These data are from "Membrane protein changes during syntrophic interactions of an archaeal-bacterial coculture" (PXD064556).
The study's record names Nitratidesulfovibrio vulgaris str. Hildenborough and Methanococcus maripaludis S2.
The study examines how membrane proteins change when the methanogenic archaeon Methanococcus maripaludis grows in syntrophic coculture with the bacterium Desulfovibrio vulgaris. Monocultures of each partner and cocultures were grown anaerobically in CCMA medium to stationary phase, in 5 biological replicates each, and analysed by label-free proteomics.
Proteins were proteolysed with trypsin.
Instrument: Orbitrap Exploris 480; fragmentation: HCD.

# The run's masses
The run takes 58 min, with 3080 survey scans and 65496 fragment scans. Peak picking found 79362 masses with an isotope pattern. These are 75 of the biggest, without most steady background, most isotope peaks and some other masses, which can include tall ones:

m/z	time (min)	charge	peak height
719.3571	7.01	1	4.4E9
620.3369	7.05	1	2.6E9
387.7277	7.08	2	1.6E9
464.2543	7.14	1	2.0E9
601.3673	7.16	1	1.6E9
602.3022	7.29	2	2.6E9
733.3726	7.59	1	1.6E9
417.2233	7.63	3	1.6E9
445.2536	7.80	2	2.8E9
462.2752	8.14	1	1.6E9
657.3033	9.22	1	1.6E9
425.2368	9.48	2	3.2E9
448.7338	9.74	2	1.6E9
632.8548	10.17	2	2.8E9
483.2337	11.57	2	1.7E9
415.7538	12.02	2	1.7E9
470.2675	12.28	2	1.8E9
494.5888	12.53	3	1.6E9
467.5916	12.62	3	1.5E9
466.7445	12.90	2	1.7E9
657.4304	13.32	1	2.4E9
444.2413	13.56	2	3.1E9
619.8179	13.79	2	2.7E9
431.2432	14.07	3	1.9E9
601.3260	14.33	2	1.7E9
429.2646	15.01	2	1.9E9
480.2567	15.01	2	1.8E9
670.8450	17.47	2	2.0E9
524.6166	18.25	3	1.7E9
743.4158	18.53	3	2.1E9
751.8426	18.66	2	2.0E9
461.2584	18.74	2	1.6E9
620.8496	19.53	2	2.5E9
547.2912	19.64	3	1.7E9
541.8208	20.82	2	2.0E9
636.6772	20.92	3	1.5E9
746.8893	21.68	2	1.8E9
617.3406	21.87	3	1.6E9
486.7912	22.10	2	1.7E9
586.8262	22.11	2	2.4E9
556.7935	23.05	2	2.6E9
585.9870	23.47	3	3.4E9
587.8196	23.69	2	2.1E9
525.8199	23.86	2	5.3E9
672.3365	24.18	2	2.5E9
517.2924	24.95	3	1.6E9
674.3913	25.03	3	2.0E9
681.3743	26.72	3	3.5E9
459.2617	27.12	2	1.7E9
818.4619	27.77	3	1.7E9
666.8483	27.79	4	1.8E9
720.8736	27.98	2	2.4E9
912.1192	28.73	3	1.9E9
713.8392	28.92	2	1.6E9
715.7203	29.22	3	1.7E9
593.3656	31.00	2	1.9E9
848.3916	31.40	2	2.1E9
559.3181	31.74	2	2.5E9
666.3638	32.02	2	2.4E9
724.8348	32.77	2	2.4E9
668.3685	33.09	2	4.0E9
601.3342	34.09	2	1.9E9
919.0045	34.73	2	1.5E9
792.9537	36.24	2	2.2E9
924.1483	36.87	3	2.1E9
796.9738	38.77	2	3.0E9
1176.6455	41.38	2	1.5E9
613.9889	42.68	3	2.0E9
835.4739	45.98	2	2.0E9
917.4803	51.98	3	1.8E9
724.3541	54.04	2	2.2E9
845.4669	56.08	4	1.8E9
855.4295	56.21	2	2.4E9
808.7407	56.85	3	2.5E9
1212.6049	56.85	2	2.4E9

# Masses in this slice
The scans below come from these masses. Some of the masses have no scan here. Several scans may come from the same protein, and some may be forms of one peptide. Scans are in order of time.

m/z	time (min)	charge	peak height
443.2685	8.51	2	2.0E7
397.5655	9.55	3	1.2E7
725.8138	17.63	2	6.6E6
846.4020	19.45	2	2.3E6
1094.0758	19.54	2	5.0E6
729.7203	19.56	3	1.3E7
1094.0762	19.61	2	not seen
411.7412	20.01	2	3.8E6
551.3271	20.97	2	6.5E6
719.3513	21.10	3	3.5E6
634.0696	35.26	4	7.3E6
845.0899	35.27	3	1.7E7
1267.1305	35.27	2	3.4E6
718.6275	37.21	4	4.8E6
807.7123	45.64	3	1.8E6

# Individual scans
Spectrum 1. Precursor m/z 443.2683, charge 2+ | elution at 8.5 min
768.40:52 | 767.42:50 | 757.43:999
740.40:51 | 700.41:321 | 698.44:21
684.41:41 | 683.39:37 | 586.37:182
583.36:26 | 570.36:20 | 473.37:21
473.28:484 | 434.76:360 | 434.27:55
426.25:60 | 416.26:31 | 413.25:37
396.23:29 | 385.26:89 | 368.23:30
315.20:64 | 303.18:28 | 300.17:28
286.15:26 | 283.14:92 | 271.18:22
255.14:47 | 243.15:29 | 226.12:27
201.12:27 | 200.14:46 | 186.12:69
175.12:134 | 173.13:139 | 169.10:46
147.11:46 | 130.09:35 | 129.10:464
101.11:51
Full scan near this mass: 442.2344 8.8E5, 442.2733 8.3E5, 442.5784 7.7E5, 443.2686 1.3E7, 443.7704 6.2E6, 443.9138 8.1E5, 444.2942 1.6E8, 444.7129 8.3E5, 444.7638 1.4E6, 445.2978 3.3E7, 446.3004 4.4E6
Peak annotations:
175.12: y1+
303.18: y2+
416.26: y3+
473.28: y4+
586.37: y5+
700.41: y6+
757.43: y7+
186.12: b2+
300.17: b3+
413.25: b4+
583.36: b6+
286.15: y2-NH3+
683.39: y6-NH3+
740.40: y7-NH3+
169.10: b2-NH3+
283.14: b3-NH3+
396.23: b4-NH3+
101.11: a1+
385.26: a4+
434.27: precursor-H2O++
434.76: precursor-NH3++
Putative peptide: KGNIGLQR
P(correct): 0.99
Protein: Uncharacterized protein (MMP1027, Q6LYG4)

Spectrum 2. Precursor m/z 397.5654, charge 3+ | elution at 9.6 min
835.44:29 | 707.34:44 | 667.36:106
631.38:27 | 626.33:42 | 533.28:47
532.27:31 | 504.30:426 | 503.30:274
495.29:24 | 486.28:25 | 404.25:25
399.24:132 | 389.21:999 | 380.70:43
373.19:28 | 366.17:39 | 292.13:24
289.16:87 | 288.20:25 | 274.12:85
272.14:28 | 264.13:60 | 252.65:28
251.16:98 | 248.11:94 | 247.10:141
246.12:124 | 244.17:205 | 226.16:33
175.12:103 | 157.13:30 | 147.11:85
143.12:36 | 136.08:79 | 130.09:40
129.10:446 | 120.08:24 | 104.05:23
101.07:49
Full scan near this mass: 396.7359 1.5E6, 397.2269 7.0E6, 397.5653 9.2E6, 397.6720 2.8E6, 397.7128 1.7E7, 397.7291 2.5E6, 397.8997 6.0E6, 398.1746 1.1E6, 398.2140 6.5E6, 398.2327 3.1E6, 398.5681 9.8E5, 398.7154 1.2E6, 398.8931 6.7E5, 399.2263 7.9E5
Peak annotations: no assignments
Putative peptide: unidentified

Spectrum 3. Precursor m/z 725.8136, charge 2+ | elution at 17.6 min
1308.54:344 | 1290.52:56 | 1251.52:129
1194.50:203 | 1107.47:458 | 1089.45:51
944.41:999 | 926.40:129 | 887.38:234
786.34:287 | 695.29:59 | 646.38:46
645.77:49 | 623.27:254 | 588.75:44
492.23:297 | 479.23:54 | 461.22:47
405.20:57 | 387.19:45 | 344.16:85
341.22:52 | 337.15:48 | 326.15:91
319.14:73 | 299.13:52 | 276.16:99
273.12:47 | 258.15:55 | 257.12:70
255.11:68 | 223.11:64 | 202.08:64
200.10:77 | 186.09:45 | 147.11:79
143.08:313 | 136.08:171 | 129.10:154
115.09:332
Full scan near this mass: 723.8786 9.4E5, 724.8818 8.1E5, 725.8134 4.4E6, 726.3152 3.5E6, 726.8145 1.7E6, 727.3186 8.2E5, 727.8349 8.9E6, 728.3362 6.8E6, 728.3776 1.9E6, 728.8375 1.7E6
Peak annotations:
147.11: y1+
276.16: y2+
405.20: y3+
492.23: y4+
623.27: y5+
786.34: y6+
887.38: y7+
944.41: y8+
1107.47: y9+
1194.50: y10+
1251.52: y11+
1308.54: y12+
143.08: b2+
200.10: b3+
257.12: b4+
344.16: b5+
129.10: y1-H2O+
258.15: y2-H2O+
387.19: y3-H2O+
926.40: y8-H2O+
1089.45: y9-H2O+
588.75: y10-H2O++
1290.52: y12-H2O+
645.77: y12-H2O++
326.15: b5-H2O+
115.09: a2+
186.09: int. AGG
202.08: int. GGS
273.12: int. AGGS
136.08: immonium Y
Putative peptide: AAGGSYGTYMSEEK
P(correct): 0.99
Protein: 5-amino-6-(D-ribitylamino)uracil--L-tyrosine 4-hydroxyphenyl transferase 1 (cofH1, Q6M161)

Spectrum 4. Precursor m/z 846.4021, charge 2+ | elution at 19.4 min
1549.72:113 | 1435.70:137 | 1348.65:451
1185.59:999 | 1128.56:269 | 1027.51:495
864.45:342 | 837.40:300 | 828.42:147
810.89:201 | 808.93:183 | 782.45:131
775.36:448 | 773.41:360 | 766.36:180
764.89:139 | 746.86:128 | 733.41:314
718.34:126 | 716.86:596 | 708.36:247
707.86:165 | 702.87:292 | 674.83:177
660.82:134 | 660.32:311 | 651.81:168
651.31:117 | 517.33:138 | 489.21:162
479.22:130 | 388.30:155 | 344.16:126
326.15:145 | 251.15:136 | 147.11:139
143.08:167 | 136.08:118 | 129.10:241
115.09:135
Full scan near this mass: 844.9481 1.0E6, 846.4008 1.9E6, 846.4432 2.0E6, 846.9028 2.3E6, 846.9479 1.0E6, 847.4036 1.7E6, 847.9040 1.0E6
Against scan 3, the neutral mass is about 241.18 Da heavier. Recurring here: scan 3's b2+, b5+ and y1+. Moved by the same mass: that scan's y2+ to 517.33 (y4+ here), y4+ to 733.41 (y6+ here), y5+ to 864.45 (y7+ here), y6+ to 1027.51 (y8+ here), y7+ to 1128.56 (y9+ here).
Peak annotations:
147.11: y1+
388.30: y3+
517.33: y4+
733.41: y6+
864.45: y7+
1027.51: y8+
1128.56: y9+
1185.59: y10+
1348.65: y11+
674.83: y11++
1435.70: y12+
718.34: y12++
746.86: y13++
1549.72: y14+
775.36: y14++
810.89: y15++
143.08: b2+
344.16: b5+
129.10: y1-H2O+
766.36: y14-H2O++
326.15: b5-H2O+
489.21: b6-H2O+
115.09: a2+
837.40: precursor-H2O++
136.08: immonium Y
Putative peptide: AAGGSYGTYMSEEKLK
P(correct): 0.99
Protein: 5-amino-6-(D-ribitylamino)uracil--L-tyrosine 4-hydroxyphenyl transferase 1 (cofH1, Q6M161)

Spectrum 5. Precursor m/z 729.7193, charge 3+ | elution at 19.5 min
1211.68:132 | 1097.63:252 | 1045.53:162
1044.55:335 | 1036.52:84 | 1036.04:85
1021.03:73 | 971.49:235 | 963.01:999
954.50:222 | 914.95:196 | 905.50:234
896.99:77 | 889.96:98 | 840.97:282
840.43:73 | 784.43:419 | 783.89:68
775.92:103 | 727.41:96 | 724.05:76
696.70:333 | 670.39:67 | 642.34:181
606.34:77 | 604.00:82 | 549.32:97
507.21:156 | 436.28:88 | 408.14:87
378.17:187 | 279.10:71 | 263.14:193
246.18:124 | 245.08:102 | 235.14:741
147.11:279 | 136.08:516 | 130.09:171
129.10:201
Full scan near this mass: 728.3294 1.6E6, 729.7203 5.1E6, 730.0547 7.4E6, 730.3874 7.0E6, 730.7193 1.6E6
Peak annotations:
147.11: y1+
246.18: y2+
436.28: y7++
1097.63: y9+
549.32: y9++
1211.68: y10+
606.34: y10++
670.39: y11++
727.41: y12++
784.43: y13++
840.97: y14++
905.50: y15++
604.00: y15+++
963.01: y16++
642.34: y16+++
1044.55: y17++
696.70: y17+++
263.14: b2+
378.17: b3+
507.21: b4+
914.95: b15++
971.49: b16++
1021.03: b17++
129.10: y1-H2O+
130.09: y1-NH3+
775.92: y13-NH3++
896.99: y15-NH3++
954.50: y16-NH3++
1036.04: y17-NH3++
235.14: a2+
724.05: precursor-NH3+++
245.08: int. DE
279.10: int. YD
408.14: int. YDE
136.08: immonium Y
Putative peptide: VYDEINNKNPENRIEIVK
P(correct): 0.99
Protein: Uncharacterized protein (MMP1027, Q6LYG4)

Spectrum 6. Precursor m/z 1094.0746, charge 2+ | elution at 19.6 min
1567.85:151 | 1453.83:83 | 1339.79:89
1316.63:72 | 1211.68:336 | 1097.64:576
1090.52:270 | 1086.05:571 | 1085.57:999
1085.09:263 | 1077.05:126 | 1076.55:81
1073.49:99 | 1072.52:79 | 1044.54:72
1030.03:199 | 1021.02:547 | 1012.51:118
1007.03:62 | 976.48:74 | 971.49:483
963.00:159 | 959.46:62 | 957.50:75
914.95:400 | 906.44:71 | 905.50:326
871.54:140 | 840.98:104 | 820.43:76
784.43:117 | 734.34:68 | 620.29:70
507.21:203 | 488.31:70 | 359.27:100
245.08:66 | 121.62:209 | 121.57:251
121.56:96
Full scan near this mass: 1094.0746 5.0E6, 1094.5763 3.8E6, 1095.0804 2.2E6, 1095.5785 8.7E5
The same neutral mass as scan 5, at another charge and at about the same time. The peaks in common include that scan's b17++, y9+, y10+, y13++, y14++, y15++, y16++ and y17++.
Peak annotations:
359.27: y3+
488.31: y4+
871.54: y7+
1097.64: y9+
1211.68: y10+
1339.79: y11+
1453.83: y12+
1567.85: y13+
784.43: y13++
840.98: y14++
905.50: y15++
963.00: y16++
1044.54: y17++
507.21: b4+
620.29: b5+
734.34: b6+
976.48: b8+
1090.52: b9+
1316.63: b11+
914.95: b15++
971.49: b16++
1021.02: b17++
959.46: b8-NH3+
1072.52: b9-H2O+
1073.49: b9-NH3+
906.44: b15-NH3++
1012.51: b17-NH3++
1085.57: precursor-NH3++
245.08: int. DE
Putative peptide: VYDEINNKNPENRIEIVK
P(correct): 0.99
Protein: Uncharacterized protein (MMP1027, Q6LYG4)

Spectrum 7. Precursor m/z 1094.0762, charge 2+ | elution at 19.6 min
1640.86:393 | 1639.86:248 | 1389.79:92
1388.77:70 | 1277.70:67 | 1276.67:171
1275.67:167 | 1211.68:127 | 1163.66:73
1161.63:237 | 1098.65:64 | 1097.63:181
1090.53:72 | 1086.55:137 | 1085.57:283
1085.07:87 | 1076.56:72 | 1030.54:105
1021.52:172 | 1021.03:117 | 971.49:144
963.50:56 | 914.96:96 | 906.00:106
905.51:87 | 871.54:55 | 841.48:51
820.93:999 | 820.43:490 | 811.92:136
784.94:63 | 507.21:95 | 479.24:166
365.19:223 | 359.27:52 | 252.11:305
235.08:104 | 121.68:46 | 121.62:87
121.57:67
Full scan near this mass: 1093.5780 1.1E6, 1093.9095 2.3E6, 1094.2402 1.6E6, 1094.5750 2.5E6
Same neutral mass as scan 5, in a different charge state and at about the same time. Shared peaks include scan 5's b4+, b15++, b16++, b17++, y9+, y10+ and y15++.
Peak annotations:
359.27: y3+
871.54: y7+
1097.63: y9+
1211.68: y10+
905.51: y15++
507.21: b4+
1090.53: b9+
914.96: b15++
971.49: b16++
1021.03: b17++
1085.07: precursor-H2O++
1085.57: precursor-NH3++
1021.52: b17++ isotope
Putative peptide: VYDEINNKNPENRIEIVK
P(correct): 0.90
Protein: Uncharacterized protein (MMP1027, Q6LYG4)

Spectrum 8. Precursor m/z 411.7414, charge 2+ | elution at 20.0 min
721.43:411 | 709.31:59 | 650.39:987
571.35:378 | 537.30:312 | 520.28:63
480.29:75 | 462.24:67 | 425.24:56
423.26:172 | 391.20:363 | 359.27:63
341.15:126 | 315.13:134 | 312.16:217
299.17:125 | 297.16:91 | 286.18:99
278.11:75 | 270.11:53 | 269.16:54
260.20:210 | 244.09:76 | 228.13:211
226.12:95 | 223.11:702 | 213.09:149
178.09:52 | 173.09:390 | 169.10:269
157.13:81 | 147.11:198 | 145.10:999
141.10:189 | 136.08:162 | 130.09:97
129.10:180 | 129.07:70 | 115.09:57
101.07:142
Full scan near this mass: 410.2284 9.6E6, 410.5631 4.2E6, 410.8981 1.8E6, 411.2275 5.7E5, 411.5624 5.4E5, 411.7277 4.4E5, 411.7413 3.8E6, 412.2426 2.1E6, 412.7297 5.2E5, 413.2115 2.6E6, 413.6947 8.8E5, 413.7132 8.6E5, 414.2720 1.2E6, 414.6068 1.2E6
Peak annotations:
147.11: y1+
260.20: y2+
423.26: y3+
537.30: y4+
650.39: y5+
721.43: y6+
173.09: b2+
286.18: b3+
129.10: y1-H2O+
130.09: y1-NH3+
520.28: y4-NH3+
145.10: a2+
228.13: int. LN
278.11: int. NY
299.17: int. ALN
391.20: int. LNY
462.24: int. ALNY
136.08: immonium Y
Putative peptide: TALNYLK
P(correct): 0.99
Protein: Uncharacterized protein (MMP1027, Q6LYG4)

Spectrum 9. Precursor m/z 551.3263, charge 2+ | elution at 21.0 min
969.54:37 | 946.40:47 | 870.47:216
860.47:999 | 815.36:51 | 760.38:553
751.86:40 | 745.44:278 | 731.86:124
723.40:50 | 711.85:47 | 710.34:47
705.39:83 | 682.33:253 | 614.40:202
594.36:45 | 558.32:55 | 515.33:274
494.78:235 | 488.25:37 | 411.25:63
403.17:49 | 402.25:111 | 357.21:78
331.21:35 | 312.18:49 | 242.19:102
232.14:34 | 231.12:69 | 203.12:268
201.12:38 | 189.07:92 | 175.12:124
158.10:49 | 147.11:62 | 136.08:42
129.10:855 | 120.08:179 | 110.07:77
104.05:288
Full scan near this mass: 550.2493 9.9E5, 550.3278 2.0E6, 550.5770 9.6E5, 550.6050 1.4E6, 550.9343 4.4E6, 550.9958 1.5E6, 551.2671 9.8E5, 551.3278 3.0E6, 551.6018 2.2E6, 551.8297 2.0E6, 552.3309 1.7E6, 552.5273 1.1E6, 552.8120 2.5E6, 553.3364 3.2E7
Peak annotations:
175.12: y1+
232.14: y2+
331.21: y3+
402.25: y4+
515.33: y5+
614.40: y6+
745.44: y7+
860.47: y8+
494.78: y9++
242.19: b2+
357.21: b3+
488.25: b4+
203.12: int. MV-CO
231.12: int. MV
104.05: immonium M
Putative peptide: LKDMVLAVGR
P(correct): 0.99
Protein: 5-amino-6-(D-ribitylamino)uracil--L-tyrosine 4-hydroxyphenyl transferase 1 (cofH1, Q6M161) (or a close relative)

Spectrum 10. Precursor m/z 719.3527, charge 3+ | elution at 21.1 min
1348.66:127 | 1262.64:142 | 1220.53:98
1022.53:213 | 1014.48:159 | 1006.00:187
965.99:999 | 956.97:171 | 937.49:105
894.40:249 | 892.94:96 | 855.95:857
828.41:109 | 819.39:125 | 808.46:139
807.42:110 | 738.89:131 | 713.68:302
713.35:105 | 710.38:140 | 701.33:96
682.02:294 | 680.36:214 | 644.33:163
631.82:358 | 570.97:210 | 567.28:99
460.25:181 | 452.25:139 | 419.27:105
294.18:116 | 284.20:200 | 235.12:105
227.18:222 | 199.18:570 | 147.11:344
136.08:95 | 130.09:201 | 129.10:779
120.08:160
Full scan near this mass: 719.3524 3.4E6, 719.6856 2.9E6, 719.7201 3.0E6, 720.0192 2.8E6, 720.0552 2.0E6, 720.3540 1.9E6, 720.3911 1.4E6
Peak annotations:
147.11: y1+
294.18: y2+
452.25: y4+
567.28: y5+
680.36: y6+
808.46: y7+
1262.64: y11+
631.82: y11++
819.39: y14++
956.97: y16++
1014.48: y17++
894.40: b7+
1220.53: b10+
129.10: y1-H2O+
130.09: y1-NH3+
460.25: y8-NH3++
713.35: precursor-H2O+++
713.68: precursor-NH3+++
120.08: immonium F
Putative peptide: KDFKDMEPNDQKLDSAFK
P(correct): 0.99
Protein: Uncharacterized protein (MMP1027, Q6LYG4)

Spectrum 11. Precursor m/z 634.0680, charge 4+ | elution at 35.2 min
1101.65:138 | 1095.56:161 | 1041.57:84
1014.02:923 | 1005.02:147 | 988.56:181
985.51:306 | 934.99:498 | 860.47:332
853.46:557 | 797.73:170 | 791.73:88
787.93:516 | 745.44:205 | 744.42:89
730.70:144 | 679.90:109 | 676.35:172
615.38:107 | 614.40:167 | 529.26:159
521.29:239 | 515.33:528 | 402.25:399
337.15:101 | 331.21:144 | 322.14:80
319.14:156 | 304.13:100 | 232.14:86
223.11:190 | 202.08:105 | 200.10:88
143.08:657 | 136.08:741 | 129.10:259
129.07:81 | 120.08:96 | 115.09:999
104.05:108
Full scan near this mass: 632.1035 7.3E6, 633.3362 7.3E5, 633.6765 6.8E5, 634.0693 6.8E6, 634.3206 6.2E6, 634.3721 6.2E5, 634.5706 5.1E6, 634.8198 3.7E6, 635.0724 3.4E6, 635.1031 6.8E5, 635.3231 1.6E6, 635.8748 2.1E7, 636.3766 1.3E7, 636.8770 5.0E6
Compared with scan 4, this peptide measures about 841.45 Da heavier. The peaks in common include scan 4's b2+. Moved by the same mass, divided by the ion's charge: scan 4's y1+ to 988.56 (y9+ here), y11++ to 1095.56 (y19++ here).
Peak annotations:
232.14: y2+
331.21: y3+
402.25: y4+
515.33: y5+
614.40: y6+
745.44: y7+
860.47: y8+
988.56: y9+
1101.65: y10+
615.38: y11++
679.90: y12++
744.42: y13++
787.93: y14++
853.46: y15++
934.99: y16++
985.51: y17++
1014.02: y18++
676.35: y18+++
1095.56: y19++
730.70: y19+++
797.73: y22+++
143.08: b2+
200.10: b3+
1005.02: y18-H2O++
115.09: a2+
129.07: int. AG
202.08: int. GGS
304.13: int. YGT-H2O
322.14: int. YGT
104.05: immonium M
136.08: immonium Y
Putative peptide: AAGGSYGTYMSEEKLKDMVLAVGR
P(correct): 0.99
Protein: 5-amino-6-(D-ribitylamino)uracil--L-tyrosine 4-hydroxyphenyl transferase 1 (cofH1, Q6M161)

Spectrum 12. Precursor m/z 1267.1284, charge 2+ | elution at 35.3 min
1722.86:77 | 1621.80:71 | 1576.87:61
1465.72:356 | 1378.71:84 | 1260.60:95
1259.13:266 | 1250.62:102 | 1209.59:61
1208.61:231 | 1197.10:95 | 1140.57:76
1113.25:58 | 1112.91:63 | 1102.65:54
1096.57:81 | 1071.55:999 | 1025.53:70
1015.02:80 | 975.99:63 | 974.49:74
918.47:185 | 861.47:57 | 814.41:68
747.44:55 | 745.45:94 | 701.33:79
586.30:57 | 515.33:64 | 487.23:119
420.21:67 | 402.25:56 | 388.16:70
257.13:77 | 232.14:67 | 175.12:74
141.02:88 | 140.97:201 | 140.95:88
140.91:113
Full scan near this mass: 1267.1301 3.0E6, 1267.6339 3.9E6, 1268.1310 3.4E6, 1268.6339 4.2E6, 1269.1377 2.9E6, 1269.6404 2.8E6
The same neutral mass as scan 11, at another charge and at about the same time. Recurring here: that scan's y2+, y4+, y5+ and y7+.
Peak annotations:
175.12: y1+
232.14: y2+
402.25: y4+
515.33: y5+
745.45: y7+
257.13: b4+
Putative peptide: AAGGSYGTYMSEEKLKDMVLAVGR
P(correct): 0.90
Protein: 5-amino-6-(D-ribitylamino)uracil--L-tyrosine 4-hydroxyphenyl transferase 1 (cofH1, Q6M161)

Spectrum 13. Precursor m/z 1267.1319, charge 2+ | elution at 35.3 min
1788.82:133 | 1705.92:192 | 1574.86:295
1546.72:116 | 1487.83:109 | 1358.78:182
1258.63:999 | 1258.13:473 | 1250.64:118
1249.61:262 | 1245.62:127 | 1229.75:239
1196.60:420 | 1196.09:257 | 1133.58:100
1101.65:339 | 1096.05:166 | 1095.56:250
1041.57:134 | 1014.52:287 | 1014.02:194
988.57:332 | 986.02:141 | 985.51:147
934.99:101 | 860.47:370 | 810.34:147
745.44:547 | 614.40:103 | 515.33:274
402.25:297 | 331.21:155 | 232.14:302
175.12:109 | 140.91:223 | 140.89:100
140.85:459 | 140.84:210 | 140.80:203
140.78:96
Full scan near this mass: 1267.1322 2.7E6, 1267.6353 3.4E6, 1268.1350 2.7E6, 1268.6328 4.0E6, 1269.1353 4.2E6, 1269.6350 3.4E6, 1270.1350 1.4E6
Same neutral mass as scan 11, at another charge and at about the same time. Shared peaks include scan 11's y6+, y7+, y8+, y9+, y10+, y16++, y17++ and y18++.
Peak annotations:
175.12: y1+
232.14: y2+
331.21: y3+
402.25: y4+
515.33: y5+
614.40: y6+
745.44: y7+
860.47: y8+
988.57: y9+
1101.65: y10+
1229.75: y11+
1358.78: y12+
1487.83: y13+
1574.86: y14+
934.99: y16++
985.51: y17++
1014.02: y18++
1196.09: y22++
1788.82: b17+
810.34: b9-H2O+
1258.13: precursor-H2O++
1014.52: y18++ isotope
1196.60: y22++ isotope
1258.63: precursor-H2O++ isotope
Putative peptide: AAGGSYGTYMSEEKLKDMVLAVGR
P(correct): 0.99
Protein: 5-amino-6-(D-ribitylamino)uracil--L-tyrosine 4-hydroxyphenyl transferase 1 (cofH1, Q6M161)

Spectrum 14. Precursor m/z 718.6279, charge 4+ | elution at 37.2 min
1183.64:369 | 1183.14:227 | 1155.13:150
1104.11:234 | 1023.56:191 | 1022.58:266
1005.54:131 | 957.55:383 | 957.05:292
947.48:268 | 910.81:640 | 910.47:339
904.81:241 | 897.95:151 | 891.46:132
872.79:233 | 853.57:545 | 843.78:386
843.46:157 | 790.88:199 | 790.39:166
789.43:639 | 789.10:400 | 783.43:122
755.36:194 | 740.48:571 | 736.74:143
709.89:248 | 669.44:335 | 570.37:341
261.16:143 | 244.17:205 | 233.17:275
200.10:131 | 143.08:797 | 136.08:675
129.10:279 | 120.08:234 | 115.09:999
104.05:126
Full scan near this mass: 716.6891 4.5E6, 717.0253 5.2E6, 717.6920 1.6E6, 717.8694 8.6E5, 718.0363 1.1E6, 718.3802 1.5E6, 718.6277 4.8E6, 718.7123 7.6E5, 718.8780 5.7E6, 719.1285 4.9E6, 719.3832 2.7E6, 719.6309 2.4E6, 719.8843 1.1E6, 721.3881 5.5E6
Against scan 13, the neutral mass is about 338.23 Da heavier. Moved by the same mass, divided by the ion's charge: scan 13's y2+ to 570.37 (y5+ here), y3+ to 669.44 (y6+ here), y4+ to 740.48 (y7+ here), y5+ to 853.57 (y8+ here), y16++ to 1104.11 (y19++ here).
Peak annotations:
244.17: y2+
570.37: y5+
669.44: y6+
740.48: y7+
853.57: y8+
957.05: y17++
1022.58: y18++
1104.11: y19++
1183.14: y21++
789.10: y21+++
843.46: y22+++
891.46: y24+++
910.47: y25+++
143.08: b2+
200.10: b3+
129.10: y1-H2O+
115.09: a2+
104.05: immonium M
136.08: immonium Y
789.43: y21+++ isotope
910.81: y25+++ isotope
957.55: y17++ isotope
1183.64: y21++ isotope
Putative peptide: AAGGSYGTYMSEEKLKDMVLAVGRIPK
P(correct): 0.90
Protein: 5-amino-6-(D-ribitylamino)uracil--L-tyrosine 4-hydroxyphenyl transferase 1 (cofH1, Q6M161)

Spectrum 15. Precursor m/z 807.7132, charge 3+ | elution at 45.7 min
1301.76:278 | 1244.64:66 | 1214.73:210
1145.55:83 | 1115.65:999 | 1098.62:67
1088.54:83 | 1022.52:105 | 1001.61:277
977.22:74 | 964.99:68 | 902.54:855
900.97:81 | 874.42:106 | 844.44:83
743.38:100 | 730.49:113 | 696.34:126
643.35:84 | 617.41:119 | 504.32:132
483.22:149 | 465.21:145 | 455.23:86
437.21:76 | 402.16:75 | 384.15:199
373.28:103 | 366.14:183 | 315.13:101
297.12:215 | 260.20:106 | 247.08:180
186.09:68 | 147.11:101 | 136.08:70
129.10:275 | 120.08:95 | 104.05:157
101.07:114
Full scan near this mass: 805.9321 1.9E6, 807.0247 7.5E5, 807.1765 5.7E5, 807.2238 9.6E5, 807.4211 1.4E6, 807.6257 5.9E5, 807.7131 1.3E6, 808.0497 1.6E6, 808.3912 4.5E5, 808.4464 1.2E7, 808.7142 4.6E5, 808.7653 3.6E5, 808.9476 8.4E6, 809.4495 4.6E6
Peak annotations:
743.38: y5+
874.42: y6+
1244.64: y9+
964.99: y15++
1022.52: y16++
1145.55: y18++
247.08: b2+
101.07: immonium Q
104.05: immonium M
136.08: immonium Y
Putative peptide: MDMDELQNSILEKMYLEYR
P(correct): 0.90
Protein: Uncharacterized protein (MMP1027, Q6LYG4)
Probably co-isolated: EGQSVNVGDILMIIK, charge 2, m/z 808.44; its peaks: y1+ 147.11, y2+ 260.20, b3+ 315.13, y3+ 373.28, b4+ 402.16, y4+ 504.32, y5+ 617.41, y6+ 730.49, y8+ 902.54, y9+ 1001.61, y10+ 1115.65, y11+ 1214.73, y12+ 1301.76

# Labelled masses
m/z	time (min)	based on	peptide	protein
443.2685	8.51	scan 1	KGNIGLQR	Uncharacterized protein (Q6LYG4)
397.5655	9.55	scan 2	unknown	-
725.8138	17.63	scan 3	AAGGSYGTYMSEEK	cofH1
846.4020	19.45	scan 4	AAGGSYGTYMSEEKLK	cofH1
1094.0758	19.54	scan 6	VYDEINNKNPENRIEIVK	Uncharacterized protein (Q6LYG4)
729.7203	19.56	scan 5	VYDEINNKNPENRIEIVK	Uncharacterized protein (Q6LYG4)
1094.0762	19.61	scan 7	VYDEINNKNPENRIEIVK	Uncharacterized protein (Q6LYG4)
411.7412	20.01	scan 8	TALNYLK	Uncharacterized protein (Q6LYG4)
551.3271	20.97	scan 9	LKDMVLAVGR	cofH1 (or a close relative)
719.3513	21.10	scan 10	KDFKDMEPNDQKLDSAFK	Uncharacterized protein (Q6LYG4)
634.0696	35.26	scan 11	AAGGSYGTYMSEEKLKDMVLAVGR	cofH1
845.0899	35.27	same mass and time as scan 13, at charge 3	AAGGSYGTYMSEEKLKDMVLAVGR	cofH1
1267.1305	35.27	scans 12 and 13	AAGGSYGTYMSEEKLKDMVLAVGR	cofH1
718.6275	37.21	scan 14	AAGGSYGTYMSEEKLKDMVLAVGRIPK	cofH1
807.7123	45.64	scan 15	MDMDELQNSILEKMYLEYR	Uncharacterized protein (Q6LYG4)

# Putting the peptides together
- Scans 1, 5, 6, 7, 8, 10 and 15: 5 peptides of Uncharacterized protein (MMP1027, Q6LYG4). These scans cover residues 1-45, 119-136 and 157-163 of its 183 residues.
- Scans 3, 4, 9, 11, 12, 13 and 14: 5 peptides of 5-amino-6-(D-ribitylamino)uracil--L-tyrosine 4-hydroxyphenyl transferase 1 (cofH1, Q6M161). These scans cover residues 323-349 of its 359 residues. 1 of the peptides could also come from a close relative.